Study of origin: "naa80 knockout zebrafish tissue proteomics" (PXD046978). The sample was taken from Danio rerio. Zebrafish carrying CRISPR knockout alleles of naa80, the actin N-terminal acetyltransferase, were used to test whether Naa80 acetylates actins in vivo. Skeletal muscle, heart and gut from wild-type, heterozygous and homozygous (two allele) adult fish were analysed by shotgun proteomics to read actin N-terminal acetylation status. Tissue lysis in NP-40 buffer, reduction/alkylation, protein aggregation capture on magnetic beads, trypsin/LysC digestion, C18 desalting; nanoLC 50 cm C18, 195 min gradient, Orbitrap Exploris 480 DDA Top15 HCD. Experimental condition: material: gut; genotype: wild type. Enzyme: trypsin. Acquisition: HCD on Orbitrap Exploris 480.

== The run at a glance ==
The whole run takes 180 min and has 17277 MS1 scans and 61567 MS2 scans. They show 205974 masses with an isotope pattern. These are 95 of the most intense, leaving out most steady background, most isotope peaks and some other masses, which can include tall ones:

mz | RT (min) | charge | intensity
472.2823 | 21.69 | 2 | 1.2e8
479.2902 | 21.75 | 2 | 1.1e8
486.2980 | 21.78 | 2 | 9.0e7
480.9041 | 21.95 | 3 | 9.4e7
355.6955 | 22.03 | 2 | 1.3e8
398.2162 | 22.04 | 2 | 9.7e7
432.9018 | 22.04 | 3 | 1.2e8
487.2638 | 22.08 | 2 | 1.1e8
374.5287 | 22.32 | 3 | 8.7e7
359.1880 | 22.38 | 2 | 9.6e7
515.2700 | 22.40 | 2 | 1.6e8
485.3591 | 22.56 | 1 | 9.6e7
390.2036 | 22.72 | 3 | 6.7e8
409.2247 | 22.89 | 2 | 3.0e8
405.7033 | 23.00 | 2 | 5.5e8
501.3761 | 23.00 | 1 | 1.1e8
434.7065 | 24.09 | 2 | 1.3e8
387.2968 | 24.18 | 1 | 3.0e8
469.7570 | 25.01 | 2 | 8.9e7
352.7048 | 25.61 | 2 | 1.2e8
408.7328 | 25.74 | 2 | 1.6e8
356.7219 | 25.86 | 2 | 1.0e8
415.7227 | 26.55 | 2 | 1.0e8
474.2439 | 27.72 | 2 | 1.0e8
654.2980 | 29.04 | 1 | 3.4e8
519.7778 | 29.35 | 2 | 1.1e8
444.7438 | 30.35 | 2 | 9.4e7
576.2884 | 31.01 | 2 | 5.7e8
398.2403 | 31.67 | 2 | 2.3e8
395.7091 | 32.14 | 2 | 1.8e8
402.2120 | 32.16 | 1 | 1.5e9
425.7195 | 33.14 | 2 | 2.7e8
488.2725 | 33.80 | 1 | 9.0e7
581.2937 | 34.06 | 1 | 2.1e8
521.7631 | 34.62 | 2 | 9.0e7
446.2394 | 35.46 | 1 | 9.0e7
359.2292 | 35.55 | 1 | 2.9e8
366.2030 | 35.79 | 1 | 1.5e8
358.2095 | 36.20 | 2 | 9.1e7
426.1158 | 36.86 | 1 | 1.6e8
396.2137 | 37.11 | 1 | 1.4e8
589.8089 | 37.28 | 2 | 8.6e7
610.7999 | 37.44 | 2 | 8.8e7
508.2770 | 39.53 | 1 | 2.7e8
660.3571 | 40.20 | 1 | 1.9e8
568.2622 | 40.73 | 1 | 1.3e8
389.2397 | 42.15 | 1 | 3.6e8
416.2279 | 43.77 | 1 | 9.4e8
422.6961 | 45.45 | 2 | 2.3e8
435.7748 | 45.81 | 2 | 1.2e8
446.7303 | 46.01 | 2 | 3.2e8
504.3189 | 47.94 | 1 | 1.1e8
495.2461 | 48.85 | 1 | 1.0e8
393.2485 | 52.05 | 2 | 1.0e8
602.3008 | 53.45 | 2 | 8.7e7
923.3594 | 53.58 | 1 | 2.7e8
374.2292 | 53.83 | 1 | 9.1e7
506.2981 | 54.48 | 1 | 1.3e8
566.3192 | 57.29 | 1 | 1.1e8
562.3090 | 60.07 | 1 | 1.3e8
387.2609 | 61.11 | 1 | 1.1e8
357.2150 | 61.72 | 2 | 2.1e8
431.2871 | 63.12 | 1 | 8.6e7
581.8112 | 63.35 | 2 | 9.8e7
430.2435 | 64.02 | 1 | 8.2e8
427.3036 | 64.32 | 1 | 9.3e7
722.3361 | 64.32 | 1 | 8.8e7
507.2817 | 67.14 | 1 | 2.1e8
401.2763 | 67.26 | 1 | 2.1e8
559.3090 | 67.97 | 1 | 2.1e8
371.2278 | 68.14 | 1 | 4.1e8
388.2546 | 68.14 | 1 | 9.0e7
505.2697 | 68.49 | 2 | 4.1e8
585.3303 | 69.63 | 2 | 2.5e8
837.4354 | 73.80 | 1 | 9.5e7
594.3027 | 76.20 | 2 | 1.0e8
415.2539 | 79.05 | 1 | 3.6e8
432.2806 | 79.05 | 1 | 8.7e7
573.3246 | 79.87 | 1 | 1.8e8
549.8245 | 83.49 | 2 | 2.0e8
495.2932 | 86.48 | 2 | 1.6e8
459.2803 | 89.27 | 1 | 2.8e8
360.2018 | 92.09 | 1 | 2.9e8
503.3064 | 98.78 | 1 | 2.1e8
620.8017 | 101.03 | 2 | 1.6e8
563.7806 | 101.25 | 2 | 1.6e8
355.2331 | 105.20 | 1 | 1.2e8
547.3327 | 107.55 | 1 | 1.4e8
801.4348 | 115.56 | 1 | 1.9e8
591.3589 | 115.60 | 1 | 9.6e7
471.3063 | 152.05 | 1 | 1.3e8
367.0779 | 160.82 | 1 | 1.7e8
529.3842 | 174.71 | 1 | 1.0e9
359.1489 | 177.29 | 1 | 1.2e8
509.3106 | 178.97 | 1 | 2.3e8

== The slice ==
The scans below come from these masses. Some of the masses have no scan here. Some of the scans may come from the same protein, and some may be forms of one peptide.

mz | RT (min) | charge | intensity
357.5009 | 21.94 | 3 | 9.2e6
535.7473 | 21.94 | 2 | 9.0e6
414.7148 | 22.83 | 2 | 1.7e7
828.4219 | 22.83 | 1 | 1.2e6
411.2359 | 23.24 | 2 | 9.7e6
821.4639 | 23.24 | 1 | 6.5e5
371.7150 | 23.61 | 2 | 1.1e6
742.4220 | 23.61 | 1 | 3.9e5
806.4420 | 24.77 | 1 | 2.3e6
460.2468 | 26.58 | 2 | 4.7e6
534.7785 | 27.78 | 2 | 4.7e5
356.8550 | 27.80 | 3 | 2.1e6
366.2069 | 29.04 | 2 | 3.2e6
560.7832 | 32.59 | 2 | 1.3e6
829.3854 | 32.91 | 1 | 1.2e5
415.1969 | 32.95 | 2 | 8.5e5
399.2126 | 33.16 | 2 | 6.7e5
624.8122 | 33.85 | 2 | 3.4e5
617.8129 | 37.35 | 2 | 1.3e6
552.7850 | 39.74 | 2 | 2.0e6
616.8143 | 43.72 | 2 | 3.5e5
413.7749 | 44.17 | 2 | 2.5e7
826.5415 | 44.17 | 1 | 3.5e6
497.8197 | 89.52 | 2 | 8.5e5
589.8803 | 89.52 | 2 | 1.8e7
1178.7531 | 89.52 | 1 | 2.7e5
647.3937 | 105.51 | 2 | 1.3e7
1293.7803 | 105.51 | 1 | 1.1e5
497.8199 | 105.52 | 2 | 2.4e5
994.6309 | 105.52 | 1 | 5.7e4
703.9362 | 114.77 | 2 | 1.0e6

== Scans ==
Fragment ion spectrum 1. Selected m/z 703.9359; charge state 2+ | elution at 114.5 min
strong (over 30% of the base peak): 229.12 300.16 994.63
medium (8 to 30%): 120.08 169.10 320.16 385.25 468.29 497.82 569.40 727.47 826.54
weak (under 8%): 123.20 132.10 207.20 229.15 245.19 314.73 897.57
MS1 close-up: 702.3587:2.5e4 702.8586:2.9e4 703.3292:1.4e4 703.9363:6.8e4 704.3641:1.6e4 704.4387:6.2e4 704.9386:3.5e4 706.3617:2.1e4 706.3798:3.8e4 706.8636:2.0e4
Best hit: LDALPAVGTPVIIK, probability 0.99
Protein: Vitellogenin 1 (vtg1, Q1LWN2)
Peak identities:
ion	m/z
internal PA	169.10
b2	229.12
b3	300.16
y10++	497.82
y5	569.40
y7	727.47
y8	826.54
y9	897.57
y10	994.63

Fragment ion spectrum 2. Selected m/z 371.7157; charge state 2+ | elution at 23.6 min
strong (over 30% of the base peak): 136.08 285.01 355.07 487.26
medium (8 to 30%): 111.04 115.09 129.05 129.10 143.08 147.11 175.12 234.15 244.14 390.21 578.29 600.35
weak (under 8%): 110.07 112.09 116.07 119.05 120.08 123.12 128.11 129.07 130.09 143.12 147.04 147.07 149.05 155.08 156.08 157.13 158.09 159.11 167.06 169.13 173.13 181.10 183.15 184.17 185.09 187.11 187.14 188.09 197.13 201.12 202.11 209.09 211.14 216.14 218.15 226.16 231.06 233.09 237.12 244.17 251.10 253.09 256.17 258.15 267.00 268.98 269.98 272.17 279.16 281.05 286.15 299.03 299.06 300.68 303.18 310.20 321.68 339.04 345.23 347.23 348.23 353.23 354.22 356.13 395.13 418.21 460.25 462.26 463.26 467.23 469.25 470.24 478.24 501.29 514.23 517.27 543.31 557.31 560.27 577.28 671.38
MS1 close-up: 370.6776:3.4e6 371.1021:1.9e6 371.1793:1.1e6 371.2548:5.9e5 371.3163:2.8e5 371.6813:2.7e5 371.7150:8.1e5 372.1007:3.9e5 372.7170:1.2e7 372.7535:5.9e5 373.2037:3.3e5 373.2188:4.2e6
Best hit: AALPSQR, probability 0.99
Protein: Vitellogenin 1 (vtg1, Q1LWN2)
Peak identities:
ion	m/z
imm. R-NH3	112.09
a2	115.09
b2	143.08
y1-NH3	158.09
y1	175.12
y4++	244.14
b3	256.17
y2-NH3	286.15
y5++	300.68
y2	303.18
y3	390.21
y4-H2O	469.25
y4-NH3	470.24
y4	487.26
y5	600.35
y6	671.38

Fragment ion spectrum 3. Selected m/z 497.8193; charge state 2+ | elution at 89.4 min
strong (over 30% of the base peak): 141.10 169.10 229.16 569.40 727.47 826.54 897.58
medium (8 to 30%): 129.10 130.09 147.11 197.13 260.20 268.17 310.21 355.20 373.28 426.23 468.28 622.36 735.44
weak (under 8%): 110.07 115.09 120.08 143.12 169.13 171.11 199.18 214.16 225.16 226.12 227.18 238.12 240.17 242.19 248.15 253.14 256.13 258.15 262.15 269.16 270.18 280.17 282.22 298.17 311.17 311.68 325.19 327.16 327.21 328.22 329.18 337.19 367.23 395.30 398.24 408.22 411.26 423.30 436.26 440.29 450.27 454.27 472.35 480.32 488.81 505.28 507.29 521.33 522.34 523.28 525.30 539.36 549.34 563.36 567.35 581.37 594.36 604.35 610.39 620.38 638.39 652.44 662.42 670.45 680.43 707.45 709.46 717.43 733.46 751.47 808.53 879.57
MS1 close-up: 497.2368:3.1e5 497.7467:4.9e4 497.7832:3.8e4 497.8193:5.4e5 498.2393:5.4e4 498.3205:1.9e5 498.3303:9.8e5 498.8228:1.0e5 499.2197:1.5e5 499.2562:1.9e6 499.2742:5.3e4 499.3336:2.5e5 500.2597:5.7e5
Relative to scan 1, this peptide measures about 412.23 Da lighter. Shared peaks include that scan's y5, y7, y8 and y9.
Best hit: PAVGTPVIIK, probability 0.99
Protein: Vitellogenin 1 (vtg1, Q1LWN2)
Peak identities:
ion	m/z
y1-H2O	129.10
y1-NH3	130.09
a2	141.10
internal AV-CO	143.12
y1	147.11
b2	169.10
internal PV-CO	169.13
internal AV	171.11
internal PV	197.13
internal II-CO	199.18
internal II	227.18
internal GTP-H2O	238.12
a3	240.17
y2-H2O	242.19
internal GTP	256.13
internal VGT	258.15
y2	260.20
b3	268.17
internal TPV-H2O	280.17
internal TPV	298.17
internal PVI	310.21
b4	325.19
internal AVGT	329.18
internal VGTP	355.20
y3	373.28
a5	398.24
b5-H2O	408.22
internal TPVI	411.26
b5	426.23
y9-H2O++	440.29
y4	472.35
parent-H2O++	488.81
b6-H2O	505.28
y5	569.40
a7	594.36
b7-H2O	604.35
b7	622.36
y6-H2O	652.44
y6	670.45
a8	707.45
y7-H2O	709.46
b8-H2O	717.43
y7	727.47
b8	735.44
y8-H2O	808.53
y8	826.54
y9-H2O	879.57
y9	897.58

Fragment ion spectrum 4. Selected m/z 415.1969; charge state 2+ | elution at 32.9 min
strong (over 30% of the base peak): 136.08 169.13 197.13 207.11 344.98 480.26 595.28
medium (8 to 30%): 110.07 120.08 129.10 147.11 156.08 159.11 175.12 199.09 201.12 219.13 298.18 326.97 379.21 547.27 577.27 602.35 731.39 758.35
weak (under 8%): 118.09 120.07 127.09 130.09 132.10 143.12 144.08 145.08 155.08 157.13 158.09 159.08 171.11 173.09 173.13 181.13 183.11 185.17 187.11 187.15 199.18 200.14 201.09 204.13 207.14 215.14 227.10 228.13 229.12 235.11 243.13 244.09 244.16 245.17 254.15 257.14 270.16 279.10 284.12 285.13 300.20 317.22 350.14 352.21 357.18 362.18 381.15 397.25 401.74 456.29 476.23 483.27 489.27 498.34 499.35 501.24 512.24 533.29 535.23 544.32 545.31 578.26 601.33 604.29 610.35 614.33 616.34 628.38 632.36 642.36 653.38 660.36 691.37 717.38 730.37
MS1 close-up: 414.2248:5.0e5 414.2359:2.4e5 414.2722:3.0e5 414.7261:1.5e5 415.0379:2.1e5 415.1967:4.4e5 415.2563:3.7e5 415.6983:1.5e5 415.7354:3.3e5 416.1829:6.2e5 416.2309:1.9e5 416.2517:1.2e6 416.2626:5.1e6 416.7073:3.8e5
Best hit: AYDTGFR, probability 0.95
Protein: Vitellogenin 1 (vtg1, Q1LWN2)
Peak identities:
ion	m/z
imm. F	120.08
imm. Y	136.08
y1-NH3	158.09
y1	175.12
a2	207.11
b2	235.11
b3	350.14
y3-NH3	362.18
y3	379.21
y4	480.26
y5-H2O	577.27
y5-NH3	578.26
y5	595.28
y6	758.35

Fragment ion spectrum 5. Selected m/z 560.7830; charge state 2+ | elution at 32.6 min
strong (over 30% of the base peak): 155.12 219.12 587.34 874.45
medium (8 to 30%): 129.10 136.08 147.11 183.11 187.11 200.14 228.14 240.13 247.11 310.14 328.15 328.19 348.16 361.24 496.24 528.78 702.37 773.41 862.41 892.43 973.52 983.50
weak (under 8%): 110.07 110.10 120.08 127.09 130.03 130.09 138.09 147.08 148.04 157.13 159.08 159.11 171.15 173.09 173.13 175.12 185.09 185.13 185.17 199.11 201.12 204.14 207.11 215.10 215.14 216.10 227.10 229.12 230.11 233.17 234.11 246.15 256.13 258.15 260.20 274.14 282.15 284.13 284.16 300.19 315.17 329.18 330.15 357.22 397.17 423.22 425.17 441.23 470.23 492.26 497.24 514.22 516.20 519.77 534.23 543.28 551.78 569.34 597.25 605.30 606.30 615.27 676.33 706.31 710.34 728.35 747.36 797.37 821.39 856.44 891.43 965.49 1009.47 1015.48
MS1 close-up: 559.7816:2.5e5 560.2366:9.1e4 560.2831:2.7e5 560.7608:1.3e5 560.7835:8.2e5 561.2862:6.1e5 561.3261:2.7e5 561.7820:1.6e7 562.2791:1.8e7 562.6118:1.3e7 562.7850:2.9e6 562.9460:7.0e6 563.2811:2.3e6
Best hit: M[Oxidation]VTADPETIK, probability 0.99
Protein: Vitellogenin 1 (vtg1, Q1LWN2)
Peak identities:
ion	m/z
y1-H2O	129.10
y1-NH3	130.09
y1	147.11
internal TA	173.09
internal VT-CO	173.13
b2-CH4SO	183.11
internal PE-CO	199.11
internal VT	201.12
internal TI	215.14
a2	219.12
internal PE	227.10
b2	247.11
y2	260.20
internal ADP	284.13
b3-CH4SO	284.16
b3-H2O	330.15
b3	348.16
y3	361.24
internal PETI	441.23
b5-CH4SO	470.23
parent-CH4SO++	528.78
b5	534.23
parent-H2O++	551.78
y5-H2O	569.34
y5	587.34
y6	702.37
y7	773.41
b8-CH4SO	797.37
y8-H2O	856.44
y8	874.45
y9	973.52

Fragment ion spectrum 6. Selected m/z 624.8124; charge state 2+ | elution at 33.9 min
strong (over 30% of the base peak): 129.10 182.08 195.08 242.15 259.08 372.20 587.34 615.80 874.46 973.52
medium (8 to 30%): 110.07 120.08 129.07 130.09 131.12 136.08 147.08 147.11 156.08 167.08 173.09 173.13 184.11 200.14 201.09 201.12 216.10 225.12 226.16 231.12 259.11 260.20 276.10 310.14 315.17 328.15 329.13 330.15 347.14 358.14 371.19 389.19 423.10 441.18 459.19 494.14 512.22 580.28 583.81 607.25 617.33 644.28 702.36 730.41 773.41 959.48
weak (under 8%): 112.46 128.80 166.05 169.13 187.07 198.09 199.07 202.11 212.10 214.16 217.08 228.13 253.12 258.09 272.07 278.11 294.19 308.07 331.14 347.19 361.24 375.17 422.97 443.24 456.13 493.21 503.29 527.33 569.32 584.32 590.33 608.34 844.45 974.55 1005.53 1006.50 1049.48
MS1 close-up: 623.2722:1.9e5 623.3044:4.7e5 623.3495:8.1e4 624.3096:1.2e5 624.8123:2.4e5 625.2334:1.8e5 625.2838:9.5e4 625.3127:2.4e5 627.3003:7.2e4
Compared with scan 5, the neutral mass is about 128.06 Da heavier. Shared peaks include scan 5's y1, y2, y3, y5, y6, y7, y8 and y9.
Best hit: QM[Oxidation]VTADPETIK, probability 0.99
Protein: Vitellogenin 1 (vtg1, Q1LWN2)
Peak identities:
ion	m/z
y1-H2O	129.10
y1-NH3	130.09
y1	147.11
b2-CH4SO	212.10
b2-H2O	258.09
b2-NH3	259.08
y2	260.20
b2	276.10
b3-NH3	358.14
y3	361.24
b4-NH3	459.19
y5	587.34
parent-H2O++	615.80
b6-H2O	644.28
y6	702.36
y7	773.41
y8	874.46
y9	973.52

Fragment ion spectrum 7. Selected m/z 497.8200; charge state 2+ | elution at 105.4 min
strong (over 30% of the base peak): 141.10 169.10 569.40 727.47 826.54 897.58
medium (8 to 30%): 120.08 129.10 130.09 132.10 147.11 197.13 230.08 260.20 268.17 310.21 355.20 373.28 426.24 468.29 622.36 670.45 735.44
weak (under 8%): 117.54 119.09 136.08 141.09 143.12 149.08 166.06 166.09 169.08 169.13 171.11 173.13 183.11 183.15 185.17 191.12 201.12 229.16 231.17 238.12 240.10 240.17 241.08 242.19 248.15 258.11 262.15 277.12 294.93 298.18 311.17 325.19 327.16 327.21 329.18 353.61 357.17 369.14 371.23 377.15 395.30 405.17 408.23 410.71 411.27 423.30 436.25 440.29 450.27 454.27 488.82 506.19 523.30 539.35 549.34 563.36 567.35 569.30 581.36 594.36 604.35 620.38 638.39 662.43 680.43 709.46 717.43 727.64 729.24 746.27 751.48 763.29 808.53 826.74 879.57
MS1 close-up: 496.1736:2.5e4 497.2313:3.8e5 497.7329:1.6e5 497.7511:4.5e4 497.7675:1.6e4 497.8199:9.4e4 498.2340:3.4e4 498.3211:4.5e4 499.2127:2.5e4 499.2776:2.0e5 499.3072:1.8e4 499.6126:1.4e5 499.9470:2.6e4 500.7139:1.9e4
The same precursor as scan 3, but 16 min later. The peaks in common include scan 3's y1, y2, y3, y5, y6, y7, y8 and y9.
Best hit: PAVGTPVIIK, probability 0.99
Protein: Vitellogenin 1 (vtg1, Q1LWN2)
Peak identities:
ion	m/z
y1-H2O	129.10
y1-NH3	130.09
a2	141.10
internal AV-CO	143.12
y1	147.11
b2	169.10
internal PV-CO	169.13
internal AV	171.11
internal PV	197.13
a3	240.17
y2-H2O	242.19
y2	260.20
b3	268.17
internal TPV	298.18
internal PVI	310.21
b4	325.19
internal AVGT	329.18
internal VGTP	355.20
y3	373.28
b5-H2O	408.23
internal PVII	423.30
b5	426.24
y9-H2O++	440.29
parent-H2O++	488.82
y5	569.40
a7	594.36
b7-H2O	604.35
b7	622.36
y6	670.45
y7-H2O	709.46
b8-H2O	717.43
y7	727.47
b8	735.44
y8-H2O	808.53
y8	826.54
y9-H2O	879.57
y9	897.58

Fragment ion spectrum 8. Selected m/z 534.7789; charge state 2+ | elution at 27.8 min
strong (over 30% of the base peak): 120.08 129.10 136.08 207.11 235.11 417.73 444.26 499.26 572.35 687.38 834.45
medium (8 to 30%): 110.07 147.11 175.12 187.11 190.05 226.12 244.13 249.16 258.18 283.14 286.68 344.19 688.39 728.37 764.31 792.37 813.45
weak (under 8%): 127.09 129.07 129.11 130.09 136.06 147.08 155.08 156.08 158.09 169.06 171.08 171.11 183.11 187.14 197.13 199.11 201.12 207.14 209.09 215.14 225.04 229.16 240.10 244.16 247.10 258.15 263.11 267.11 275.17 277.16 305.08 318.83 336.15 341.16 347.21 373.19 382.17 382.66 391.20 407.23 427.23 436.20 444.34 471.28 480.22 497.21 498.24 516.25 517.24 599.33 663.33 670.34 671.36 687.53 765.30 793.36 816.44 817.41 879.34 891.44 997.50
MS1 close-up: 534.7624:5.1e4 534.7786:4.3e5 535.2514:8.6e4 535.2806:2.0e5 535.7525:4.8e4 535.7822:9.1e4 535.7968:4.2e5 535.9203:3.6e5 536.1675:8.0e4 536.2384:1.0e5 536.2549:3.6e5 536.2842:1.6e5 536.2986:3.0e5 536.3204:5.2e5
Best hit: AYFDKPTAR, probability 0.99
Protein: Vitellogenin 1 (vtg1, Q1LWN2)
Peak identities:
ion	m/z
imm. F	120.08
imm. R	129.11
imm. Y	136.08
y1-NH3	158.09
internal PT-CO	171.11
y1	175.12
internal PT	199.11
a2	207.11
b2	235.11
internal DK	244.13
internal FD	263.11
y5++	286.68
y6++	344.19
y3	347.21
internal FDK	391.20
y7++	417.73
y4-NH3	427.23
y4	444.26
y8++	499.26
y5	572.35
y6	687.38
y7-H2O	816.44
y7-NH3	817.41
y7	834.45

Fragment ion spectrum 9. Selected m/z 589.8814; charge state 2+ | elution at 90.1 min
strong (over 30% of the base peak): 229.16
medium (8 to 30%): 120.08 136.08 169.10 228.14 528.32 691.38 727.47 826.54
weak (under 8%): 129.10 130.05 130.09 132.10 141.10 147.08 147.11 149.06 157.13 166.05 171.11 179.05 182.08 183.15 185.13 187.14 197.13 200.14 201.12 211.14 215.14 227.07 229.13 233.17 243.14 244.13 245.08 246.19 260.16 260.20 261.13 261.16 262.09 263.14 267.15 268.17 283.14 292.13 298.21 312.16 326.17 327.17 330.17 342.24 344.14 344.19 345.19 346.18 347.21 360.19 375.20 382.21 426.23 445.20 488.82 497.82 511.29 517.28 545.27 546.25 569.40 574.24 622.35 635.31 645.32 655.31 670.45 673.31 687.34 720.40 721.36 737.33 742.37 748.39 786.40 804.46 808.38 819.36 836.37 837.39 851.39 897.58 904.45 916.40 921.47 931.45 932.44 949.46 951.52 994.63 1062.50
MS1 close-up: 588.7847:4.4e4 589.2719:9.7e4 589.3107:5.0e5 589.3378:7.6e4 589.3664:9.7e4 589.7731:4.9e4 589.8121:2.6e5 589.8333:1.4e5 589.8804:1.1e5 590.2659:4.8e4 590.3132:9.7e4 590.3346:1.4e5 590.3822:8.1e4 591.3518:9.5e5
Compared with scan 7, the neutral mass is about 184.12 Da heavier. Shared peaks include scan 7's y1, y2, y5, y6, y7, y8 and y9.
Best hit: ALPAVGTPVIIK, probability 0.90
Protein: Vitellogenin 1 (vtg1, Q1LWN2)
Peak identities:
ion	m/z
y1-H2O	129.10
y1-NH3	130.09
y1	147.11
a2	157.13
b2	185.13
y2	260.20
y10-H2O++	488.82
y10++	497.82
y5	569.40
y6	670.45
y7	727.47
y8	826.54
y9	897.58
y10	994.63

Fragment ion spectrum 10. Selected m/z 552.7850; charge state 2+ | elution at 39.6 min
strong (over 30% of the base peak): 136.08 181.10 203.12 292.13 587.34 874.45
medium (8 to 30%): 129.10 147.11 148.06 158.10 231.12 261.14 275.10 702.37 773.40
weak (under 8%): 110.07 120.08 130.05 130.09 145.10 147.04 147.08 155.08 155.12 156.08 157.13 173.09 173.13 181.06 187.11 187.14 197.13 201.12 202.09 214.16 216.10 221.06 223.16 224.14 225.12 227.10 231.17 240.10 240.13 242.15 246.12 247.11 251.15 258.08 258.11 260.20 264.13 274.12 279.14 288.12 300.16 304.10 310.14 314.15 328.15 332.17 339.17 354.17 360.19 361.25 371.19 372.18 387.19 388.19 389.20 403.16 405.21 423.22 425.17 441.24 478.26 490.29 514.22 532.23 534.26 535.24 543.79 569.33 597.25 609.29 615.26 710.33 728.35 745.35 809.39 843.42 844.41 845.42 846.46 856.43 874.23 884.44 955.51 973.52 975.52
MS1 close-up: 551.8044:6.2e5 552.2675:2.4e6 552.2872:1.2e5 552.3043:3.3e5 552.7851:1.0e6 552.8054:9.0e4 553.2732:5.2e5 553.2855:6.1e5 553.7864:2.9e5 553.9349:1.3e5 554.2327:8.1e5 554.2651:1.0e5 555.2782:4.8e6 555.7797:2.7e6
Against scan 5, the neutral mass is about 16.00 Da lighter. Shared peaks include scan 5's y1, y2, y3, y5, y6, y7, y8 and y9. Shifted by that mass: scan 5's b2 to 231.12, b3 to 332.17.
Best hit: MVTADPETIK, probability 0.99
Protein: Vitellogenin 1 (vtg1, Q1LWN2)
Peak identities:
ion	m/z
y1-H2O	129.10
y1-NH3	130.09
y1	147.11
a2	203.12
b2	231.12
y2	260.20
internal TAD	288.12
internal PET-H2O	310.14
b3-H2O	314.15
internal PET	328.15
b3	332.17
y3	361.25
internal PETI	441.24
y9-H2O++	478.26
y4	490.29
parent-H2O++	543.79
y5-H2O	569.33
y5	587.34
y6	702.37
y7	773.40
y8-H2O	856.43
y8	874.45
y9-H2O	955.51
y9	973.52

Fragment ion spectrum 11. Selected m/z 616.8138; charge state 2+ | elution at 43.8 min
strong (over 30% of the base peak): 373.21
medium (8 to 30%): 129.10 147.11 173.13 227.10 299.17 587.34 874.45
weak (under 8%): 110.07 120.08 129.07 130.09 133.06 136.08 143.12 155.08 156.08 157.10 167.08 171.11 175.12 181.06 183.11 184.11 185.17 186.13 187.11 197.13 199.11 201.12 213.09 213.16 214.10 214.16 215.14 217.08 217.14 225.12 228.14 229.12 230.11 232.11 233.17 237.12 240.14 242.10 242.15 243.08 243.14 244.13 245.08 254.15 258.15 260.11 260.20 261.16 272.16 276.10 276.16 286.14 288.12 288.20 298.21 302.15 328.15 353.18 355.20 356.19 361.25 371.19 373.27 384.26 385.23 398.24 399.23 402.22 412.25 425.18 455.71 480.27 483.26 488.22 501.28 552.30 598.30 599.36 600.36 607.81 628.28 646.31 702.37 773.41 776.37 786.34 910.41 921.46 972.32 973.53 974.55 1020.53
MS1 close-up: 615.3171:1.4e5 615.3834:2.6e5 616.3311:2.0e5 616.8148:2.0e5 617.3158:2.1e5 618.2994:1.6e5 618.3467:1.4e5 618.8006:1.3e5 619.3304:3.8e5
Relative to scan 6, the neutral mass is about 16.00 Da lighter. The peaks in common include that scan's y1, y2, y3, y5, y6, y7, y8 and y9. Shifted by that mass: scan 6's b2 to 260.11.
Best hit: QMVTADPETIK, probability 0.99
Protein: Vitellogenin 1 (vtg1, Q1LWN2)
Peak identities:
ion	m/z
y1-H2O	129.10
y1-NH3	130.09
y1	147.11
a2	232.11
b2-H2O	242.10
b2-NH3	243.08
b2	260.11
y2	260.20
y3	361.25
y5	587.34
parent-H2O++	607.81
b6-H2O	628.28
y6	702.37
y7	773.41
y8	874.45
y9	973.53

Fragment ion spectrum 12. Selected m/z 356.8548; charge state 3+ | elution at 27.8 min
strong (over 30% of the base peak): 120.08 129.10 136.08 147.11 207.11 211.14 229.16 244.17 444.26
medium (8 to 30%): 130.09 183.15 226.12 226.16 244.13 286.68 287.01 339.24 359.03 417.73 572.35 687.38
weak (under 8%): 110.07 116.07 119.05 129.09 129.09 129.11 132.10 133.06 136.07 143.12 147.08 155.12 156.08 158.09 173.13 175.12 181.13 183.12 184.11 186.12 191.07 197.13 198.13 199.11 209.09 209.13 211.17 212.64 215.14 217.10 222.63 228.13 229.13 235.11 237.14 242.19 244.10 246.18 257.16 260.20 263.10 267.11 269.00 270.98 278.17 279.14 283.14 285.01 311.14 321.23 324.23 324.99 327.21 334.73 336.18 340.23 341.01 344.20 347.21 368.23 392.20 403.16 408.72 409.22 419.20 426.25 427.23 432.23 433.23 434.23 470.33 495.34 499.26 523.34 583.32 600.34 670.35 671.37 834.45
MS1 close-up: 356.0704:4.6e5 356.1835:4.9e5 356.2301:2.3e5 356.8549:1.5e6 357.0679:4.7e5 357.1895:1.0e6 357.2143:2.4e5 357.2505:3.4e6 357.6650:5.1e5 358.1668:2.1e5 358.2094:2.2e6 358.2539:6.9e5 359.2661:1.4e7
Same neutral mass as scan 8, in a different charge state and at about the same time. Shared peaks include that scan's y4, y5, y5++, y6, y6++, y7, y7++ and y8++.
Best hit: AYFDKPTAR, probability 0.99
Protein: Vitellogenin 1 (vtg1, Q1LWN2)
Peak identities:
ion	m/z
imm. F	120.08
imm. R	129.11
imm. Y	136.08
y1-NH3	158.09
y1	175.12
a2	207.11
b2-H2O	217.10
y4++	222.63
y2-NH3	229.13
b2	235.11
y5-NH3++	278.17
y5++	286.68
y6++	344.20
y3	347.21
y7-H2O++	408.72
y7-NH3++	409.22
y7++	417.73
y4-H2O	426.25
y4-NH3	427.23
y4	444.26
y8++	499.26
y5	572.35
y6-NH3	670.35
y6	687.38
y7	834.45

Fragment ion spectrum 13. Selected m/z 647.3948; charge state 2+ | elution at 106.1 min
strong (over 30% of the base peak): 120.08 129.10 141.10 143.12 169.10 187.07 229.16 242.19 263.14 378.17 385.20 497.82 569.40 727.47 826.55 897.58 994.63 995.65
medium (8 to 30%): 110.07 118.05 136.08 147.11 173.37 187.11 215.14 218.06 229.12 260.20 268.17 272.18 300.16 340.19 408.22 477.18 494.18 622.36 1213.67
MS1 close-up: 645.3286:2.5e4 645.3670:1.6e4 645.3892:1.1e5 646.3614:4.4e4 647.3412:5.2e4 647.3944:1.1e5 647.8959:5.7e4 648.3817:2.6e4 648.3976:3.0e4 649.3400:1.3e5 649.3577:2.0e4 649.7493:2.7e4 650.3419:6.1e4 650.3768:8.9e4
Compared with scan 1, the neutral mass is about 113.08 Da lighter. The peaks in common include that scan's y5, y7, y8, y9, y10 and y10++. Shifted by that mass: that scan's b3 to 187.07 (b2 here).
Best hit: DALPAVGTPVIIK, probability 0.99
Protein: Vitellogenin 1 (vtg1, Q1LWN2)
Peak identities:
ion	m/z
y1-H2O	129.10
internal PA-CO	141.10
y1	147.11
internal PA	169.10
b2	187.07
y2-H2O	242.19
y2	260.20
internal PAV	268.17
b3	300.16
y10++	497.82
y5	569.40
y7	727.47
y8	826.55
y9	897.58
y10	994.63

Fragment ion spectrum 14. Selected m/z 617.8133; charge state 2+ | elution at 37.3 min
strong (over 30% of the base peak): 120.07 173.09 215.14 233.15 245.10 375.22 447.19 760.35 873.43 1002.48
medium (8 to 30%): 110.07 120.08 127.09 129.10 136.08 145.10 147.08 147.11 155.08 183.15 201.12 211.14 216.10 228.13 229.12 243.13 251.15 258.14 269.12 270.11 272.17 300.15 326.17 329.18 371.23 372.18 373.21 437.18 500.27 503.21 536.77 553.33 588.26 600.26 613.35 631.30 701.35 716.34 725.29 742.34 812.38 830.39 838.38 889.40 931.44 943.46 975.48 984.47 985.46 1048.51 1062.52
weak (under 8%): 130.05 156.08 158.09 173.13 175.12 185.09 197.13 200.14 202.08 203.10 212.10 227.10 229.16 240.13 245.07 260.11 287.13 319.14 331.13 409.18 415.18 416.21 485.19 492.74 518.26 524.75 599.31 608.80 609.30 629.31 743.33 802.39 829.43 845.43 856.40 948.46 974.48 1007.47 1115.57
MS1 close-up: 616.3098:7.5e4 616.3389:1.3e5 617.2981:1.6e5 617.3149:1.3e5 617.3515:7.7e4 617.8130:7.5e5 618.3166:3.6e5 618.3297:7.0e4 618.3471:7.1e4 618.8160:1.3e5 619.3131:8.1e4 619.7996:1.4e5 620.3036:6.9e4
Best hit: ATNSEKEIELT, probability 0.99
Protein: Vitellogenin 1 (vtg1, Q1LWN2)
Peak identities:
ion	m/z
y1	120.07
a2	145.10
b2-H2O	155.08
b2	173.09
y2-H2O	215.14
y2	233.15
b3-H2O	269.12
b3-NH3	270.11
b3	287.13
internal NSE	331.13
internal KEI	371.23
internal EIE	372.18
b5-H2O	485.19
b9-H2O++	492.74
internal EKEI	500.27
b5	503.21
parent-H2O++	608.80
parent-NH3++	609.30
b6	631.30
b7-H2O	742.34
b7-NH3	743.33
b7	760.35
b8-NH3	856.40
b8	873.43
a9	974.48
b9-H2O	984.47
b9	1002.48
y9	1062.52

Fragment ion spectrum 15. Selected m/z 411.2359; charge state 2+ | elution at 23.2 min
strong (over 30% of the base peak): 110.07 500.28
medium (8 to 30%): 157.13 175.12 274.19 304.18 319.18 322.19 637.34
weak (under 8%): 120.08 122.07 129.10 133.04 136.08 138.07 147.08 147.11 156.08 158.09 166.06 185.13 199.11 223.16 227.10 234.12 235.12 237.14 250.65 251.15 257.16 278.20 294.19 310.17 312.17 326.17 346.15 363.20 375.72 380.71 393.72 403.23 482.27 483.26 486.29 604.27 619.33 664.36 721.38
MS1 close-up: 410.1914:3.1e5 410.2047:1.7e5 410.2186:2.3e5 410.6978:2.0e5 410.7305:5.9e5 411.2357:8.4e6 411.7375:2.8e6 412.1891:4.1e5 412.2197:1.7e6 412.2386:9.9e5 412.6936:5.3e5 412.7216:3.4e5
Best hit: ALHPEVR, probability 0.99
Protein: Vitellogenin 1 (vtg1, Q1LWN2)
Peak identities:
ion	m/z
imm. H	110.07
a2	157.13
y1-NH3	158.09
y1	175.12
b2	185.13
internal PE-CO	199.11
internal LH-CO	223.16
internal PE	227.10
internal HP	235.12
y4++	250.65
internal LH	251.15
y2-NH3	257.16
y2	274.19
a3	294.19
b3-H2O	304.18
y5-H2O++	310.17
y5++	319.18
b3	322.19
internal PEV	326.17
y6++	375.72
y3	403.23
y4-H2O	482.27
y4-NH3	483.26
y4	500.28
y5-H2O	619.33
y5	637.34

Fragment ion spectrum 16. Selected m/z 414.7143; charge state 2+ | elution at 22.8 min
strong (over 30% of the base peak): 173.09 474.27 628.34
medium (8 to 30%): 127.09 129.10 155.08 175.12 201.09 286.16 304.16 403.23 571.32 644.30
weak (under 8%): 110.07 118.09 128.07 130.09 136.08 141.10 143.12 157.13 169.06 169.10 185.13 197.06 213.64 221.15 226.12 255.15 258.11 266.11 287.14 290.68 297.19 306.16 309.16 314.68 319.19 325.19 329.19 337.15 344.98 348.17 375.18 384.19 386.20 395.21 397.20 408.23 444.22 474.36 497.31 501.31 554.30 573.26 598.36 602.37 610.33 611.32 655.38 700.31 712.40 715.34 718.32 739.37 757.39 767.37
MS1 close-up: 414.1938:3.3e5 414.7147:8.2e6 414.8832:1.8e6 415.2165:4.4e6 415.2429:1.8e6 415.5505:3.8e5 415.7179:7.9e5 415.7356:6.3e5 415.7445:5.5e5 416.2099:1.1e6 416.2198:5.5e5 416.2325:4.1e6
Best hit: AEGPAVER, probability 0.99
Protein: Vitellogenin 1 (vtg1, Q1LWN2)
Peak identities:
ion	m/z
internal GP-CO	127.09
internal PA-CO	141.10
internal GP	155.08
internal PA	169.10
a2	173.09
y1	175.12
b2	201.09
internal GPA	226.12
b3	258.11
y5++	286.16
y2-NH3	287.14
y2	304.16
y6-NH3++	306.16
y6++	314.68
internal GPAV	325.19
b4-H2O	337.15
y3-NH3	386.20
y3	403.23
y4	474.27
y5	571.32
y6-H2O	610.33
y6-NH3	611.32
y6	628.34
y7-H2O	739.37
y7	757.39

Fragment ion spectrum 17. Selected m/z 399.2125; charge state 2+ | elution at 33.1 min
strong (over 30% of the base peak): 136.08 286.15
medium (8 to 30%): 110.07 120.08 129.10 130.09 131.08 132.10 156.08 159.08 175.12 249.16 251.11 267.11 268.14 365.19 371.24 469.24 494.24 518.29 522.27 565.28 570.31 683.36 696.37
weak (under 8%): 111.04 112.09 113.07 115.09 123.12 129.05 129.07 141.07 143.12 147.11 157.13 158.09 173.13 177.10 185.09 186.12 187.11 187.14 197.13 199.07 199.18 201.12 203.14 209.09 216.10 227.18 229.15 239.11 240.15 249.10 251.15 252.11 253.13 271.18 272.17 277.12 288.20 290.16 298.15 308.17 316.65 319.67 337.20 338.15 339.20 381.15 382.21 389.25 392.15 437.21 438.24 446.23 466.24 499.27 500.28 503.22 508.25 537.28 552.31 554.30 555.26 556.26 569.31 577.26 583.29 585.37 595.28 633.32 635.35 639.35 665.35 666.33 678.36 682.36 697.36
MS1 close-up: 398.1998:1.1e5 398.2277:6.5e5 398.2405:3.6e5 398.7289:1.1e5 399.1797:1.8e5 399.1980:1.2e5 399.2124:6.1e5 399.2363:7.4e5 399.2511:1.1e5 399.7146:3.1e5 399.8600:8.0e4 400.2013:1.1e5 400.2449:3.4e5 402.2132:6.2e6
Best hit: TGGIHEAL, probability 0.85
Protein: Vitellogenin 1 (vtg1, Q1LWN2)
Peak identities:
ion	m/z
imm. H	110.07
a2	131.08
y1	132.10
b2-H2O	141.07
b2	159.08
y2	203.14
b3	216.10
b6++	298.15
b5	466.24
y4	469.24
b6	595.28
y6	639.35
y7-H2O	678.36
y7	696.37

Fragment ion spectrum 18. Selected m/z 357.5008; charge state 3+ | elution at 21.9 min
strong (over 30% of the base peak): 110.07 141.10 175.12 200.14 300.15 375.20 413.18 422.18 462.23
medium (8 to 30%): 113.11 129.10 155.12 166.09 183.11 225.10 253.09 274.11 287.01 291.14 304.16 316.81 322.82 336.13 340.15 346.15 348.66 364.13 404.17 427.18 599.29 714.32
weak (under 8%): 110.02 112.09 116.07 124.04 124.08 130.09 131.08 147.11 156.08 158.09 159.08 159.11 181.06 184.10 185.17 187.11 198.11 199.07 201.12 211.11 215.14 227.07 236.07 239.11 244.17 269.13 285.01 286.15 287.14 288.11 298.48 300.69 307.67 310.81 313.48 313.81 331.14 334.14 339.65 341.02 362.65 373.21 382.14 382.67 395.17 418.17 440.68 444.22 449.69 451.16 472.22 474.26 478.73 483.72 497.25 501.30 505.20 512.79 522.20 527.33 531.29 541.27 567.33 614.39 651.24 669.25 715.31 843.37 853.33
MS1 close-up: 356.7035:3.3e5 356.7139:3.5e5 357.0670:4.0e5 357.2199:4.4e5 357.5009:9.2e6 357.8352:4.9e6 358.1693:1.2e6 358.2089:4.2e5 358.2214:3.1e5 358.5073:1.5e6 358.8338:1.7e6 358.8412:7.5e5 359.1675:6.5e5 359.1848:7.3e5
Best hit: NIEDHSAER, probability 0.99
Protein: Vitellogenin 1 (vtg1, Q1LWN2)
Peak identities:
ion	m/z
imm. H	110.07
imm. R-NH3	112.09
internal SA-CO	131.08
y1-NH3	158.09
internal SA	159.08
y1	175.12
a2	200.14
b2-NH3	211.11
internal HS	225.10
internal DH	253.09
y2-H2O	286.15
y2-NH3	287.14
y5-H2O++	291.14
y5++	300.15
y2	304.16
b6-H2O++	339.65
b3-NH3	340.15
b6++	348.66
internal EDH-H2O	364.13
y3	375.20
internal EDH	382.14
y7-H2O++	413.18
y7++	422.18
y4-H2O	444.22
y4	462.23
y8++	478.73
y5	599.29
y6	714.32
y7	843.37

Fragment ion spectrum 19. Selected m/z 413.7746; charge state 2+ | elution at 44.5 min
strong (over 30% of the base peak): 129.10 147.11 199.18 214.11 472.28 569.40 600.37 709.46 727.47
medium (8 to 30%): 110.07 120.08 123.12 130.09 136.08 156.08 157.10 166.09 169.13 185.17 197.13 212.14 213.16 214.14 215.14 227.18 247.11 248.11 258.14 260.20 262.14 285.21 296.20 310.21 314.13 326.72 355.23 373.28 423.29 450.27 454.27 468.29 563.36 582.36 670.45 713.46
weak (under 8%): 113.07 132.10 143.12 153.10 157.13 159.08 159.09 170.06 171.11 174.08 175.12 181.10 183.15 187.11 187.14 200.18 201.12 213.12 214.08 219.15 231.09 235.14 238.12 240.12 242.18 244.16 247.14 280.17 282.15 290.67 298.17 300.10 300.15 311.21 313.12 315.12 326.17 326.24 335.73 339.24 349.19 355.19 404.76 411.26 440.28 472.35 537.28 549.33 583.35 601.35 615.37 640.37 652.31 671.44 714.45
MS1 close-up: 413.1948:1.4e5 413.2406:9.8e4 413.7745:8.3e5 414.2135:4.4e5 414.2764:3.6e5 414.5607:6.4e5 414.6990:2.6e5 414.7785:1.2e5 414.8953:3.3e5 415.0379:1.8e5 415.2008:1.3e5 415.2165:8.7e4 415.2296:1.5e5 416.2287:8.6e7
Compared with scan 3, this peptide measures about 168.09 Da lighter. The peaks in common include scan 3's y1, y2, y3, y4, y5, y6 and y7. Moved by the same mass: scan 3's b4 to 157.10 (b2 here), b5 to 258.14 (b3 here), b7 to 454.27 (b5 here).
Best hit: VGTPVIIK, probability 0.99
Protein: Vitellogenin 1 (vtg1, Q1LWN2)
Peak identities:
ion	m/z
a2	129.10
y1-NH3	130.09
y1	147.11
b2	157.10
y2-H2O	242.18
b3	258.14
y2	260.20
internal TPV-H2O	280.17
y5++	285.21
internal TPV	298.17
internal PVI	310.21
internal VII	326.24
y6-H2O++	326.72
y6++	335.73
y7-H2O++	355.23
y3	373.28
internal PVII	423.29
b5	454.27
y4	472.35
b6-H2O	549.33
y5	569.40
y6	670.45
y7-H2O	709.46
y7	727.47

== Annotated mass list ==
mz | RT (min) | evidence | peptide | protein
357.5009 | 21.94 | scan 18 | NIEDHSAER | vtg1
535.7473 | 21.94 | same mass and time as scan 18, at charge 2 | NIEDHSAER | vtg1
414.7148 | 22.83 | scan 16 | AEGPAVER | vtg1
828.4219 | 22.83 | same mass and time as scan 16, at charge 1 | AEGPAVER | vtg1
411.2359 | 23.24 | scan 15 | ALHPEVR | vtg1
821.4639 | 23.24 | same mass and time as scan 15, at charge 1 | ALHPEVR | vtg1
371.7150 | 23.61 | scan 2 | AALPSQR | vtg1
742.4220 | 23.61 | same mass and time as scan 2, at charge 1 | AALPSQR | vtg1
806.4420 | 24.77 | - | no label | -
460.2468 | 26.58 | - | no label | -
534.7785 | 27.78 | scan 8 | AYFDKPTAR | vtg1
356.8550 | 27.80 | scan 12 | AYFDKPTAR | vtg1
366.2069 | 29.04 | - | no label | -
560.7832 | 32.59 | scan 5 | M[Oxidation]VTADPETIK | vtg1
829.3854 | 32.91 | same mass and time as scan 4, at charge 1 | AYDTGFR | vtg1
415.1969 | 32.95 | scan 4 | AYDTGFR | vtg1
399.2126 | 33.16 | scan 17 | TGGIHEAL | vtg1
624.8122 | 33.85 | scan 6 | QM[Oxidation]VTADPETIK | vtg1
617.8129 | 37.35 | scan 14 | ATNSEKEIELT | vtg1
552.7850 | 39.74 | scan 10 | MVTADPETIK | vtg1
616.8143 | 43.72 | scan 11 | QMVTADPETIK | vtg1
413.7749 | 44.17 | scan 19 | VGTPVIIK | vtg1
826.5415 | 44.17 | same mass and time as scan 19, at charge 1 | VGTPVIIK | vtg1
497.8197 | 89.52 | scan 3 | PAVGTPVIIK | vtg1
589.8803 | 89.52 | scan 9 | ALPAVGTPVIIK | vtg1
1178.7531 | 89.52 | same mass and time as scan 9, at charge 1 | ALPAVGTPVIIK | vtg1
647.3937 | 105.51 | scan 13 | DALPAVGTPVIIK | vtg1
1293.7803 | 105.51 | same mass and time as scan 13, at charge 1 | DALPAVGTPVIIK | vtg1
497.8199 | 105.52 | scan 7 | PAVGTPVIIK | vtg1
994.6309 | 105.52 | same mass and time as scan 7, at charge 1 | PAVGTPVIIK | vtg1
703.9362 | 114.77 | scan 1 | LDALPAVGTPVIIK | vtg1

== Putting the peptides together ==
- Scans 1, 2, 3, 4, 5, 6, 7, 8, 9, 10, 11, 12, 13, 14, 15, 16, 17, 18 and 19: 15 peptides of Vitellogenin 1 (vtg1, Q1LWN2). These scans cover residues 366-379, 404-414, 545-551, 684-691, 921-929, 1014-1021, 1190-1198, 1284-1290 and 1294-1311 of its 1362 residues.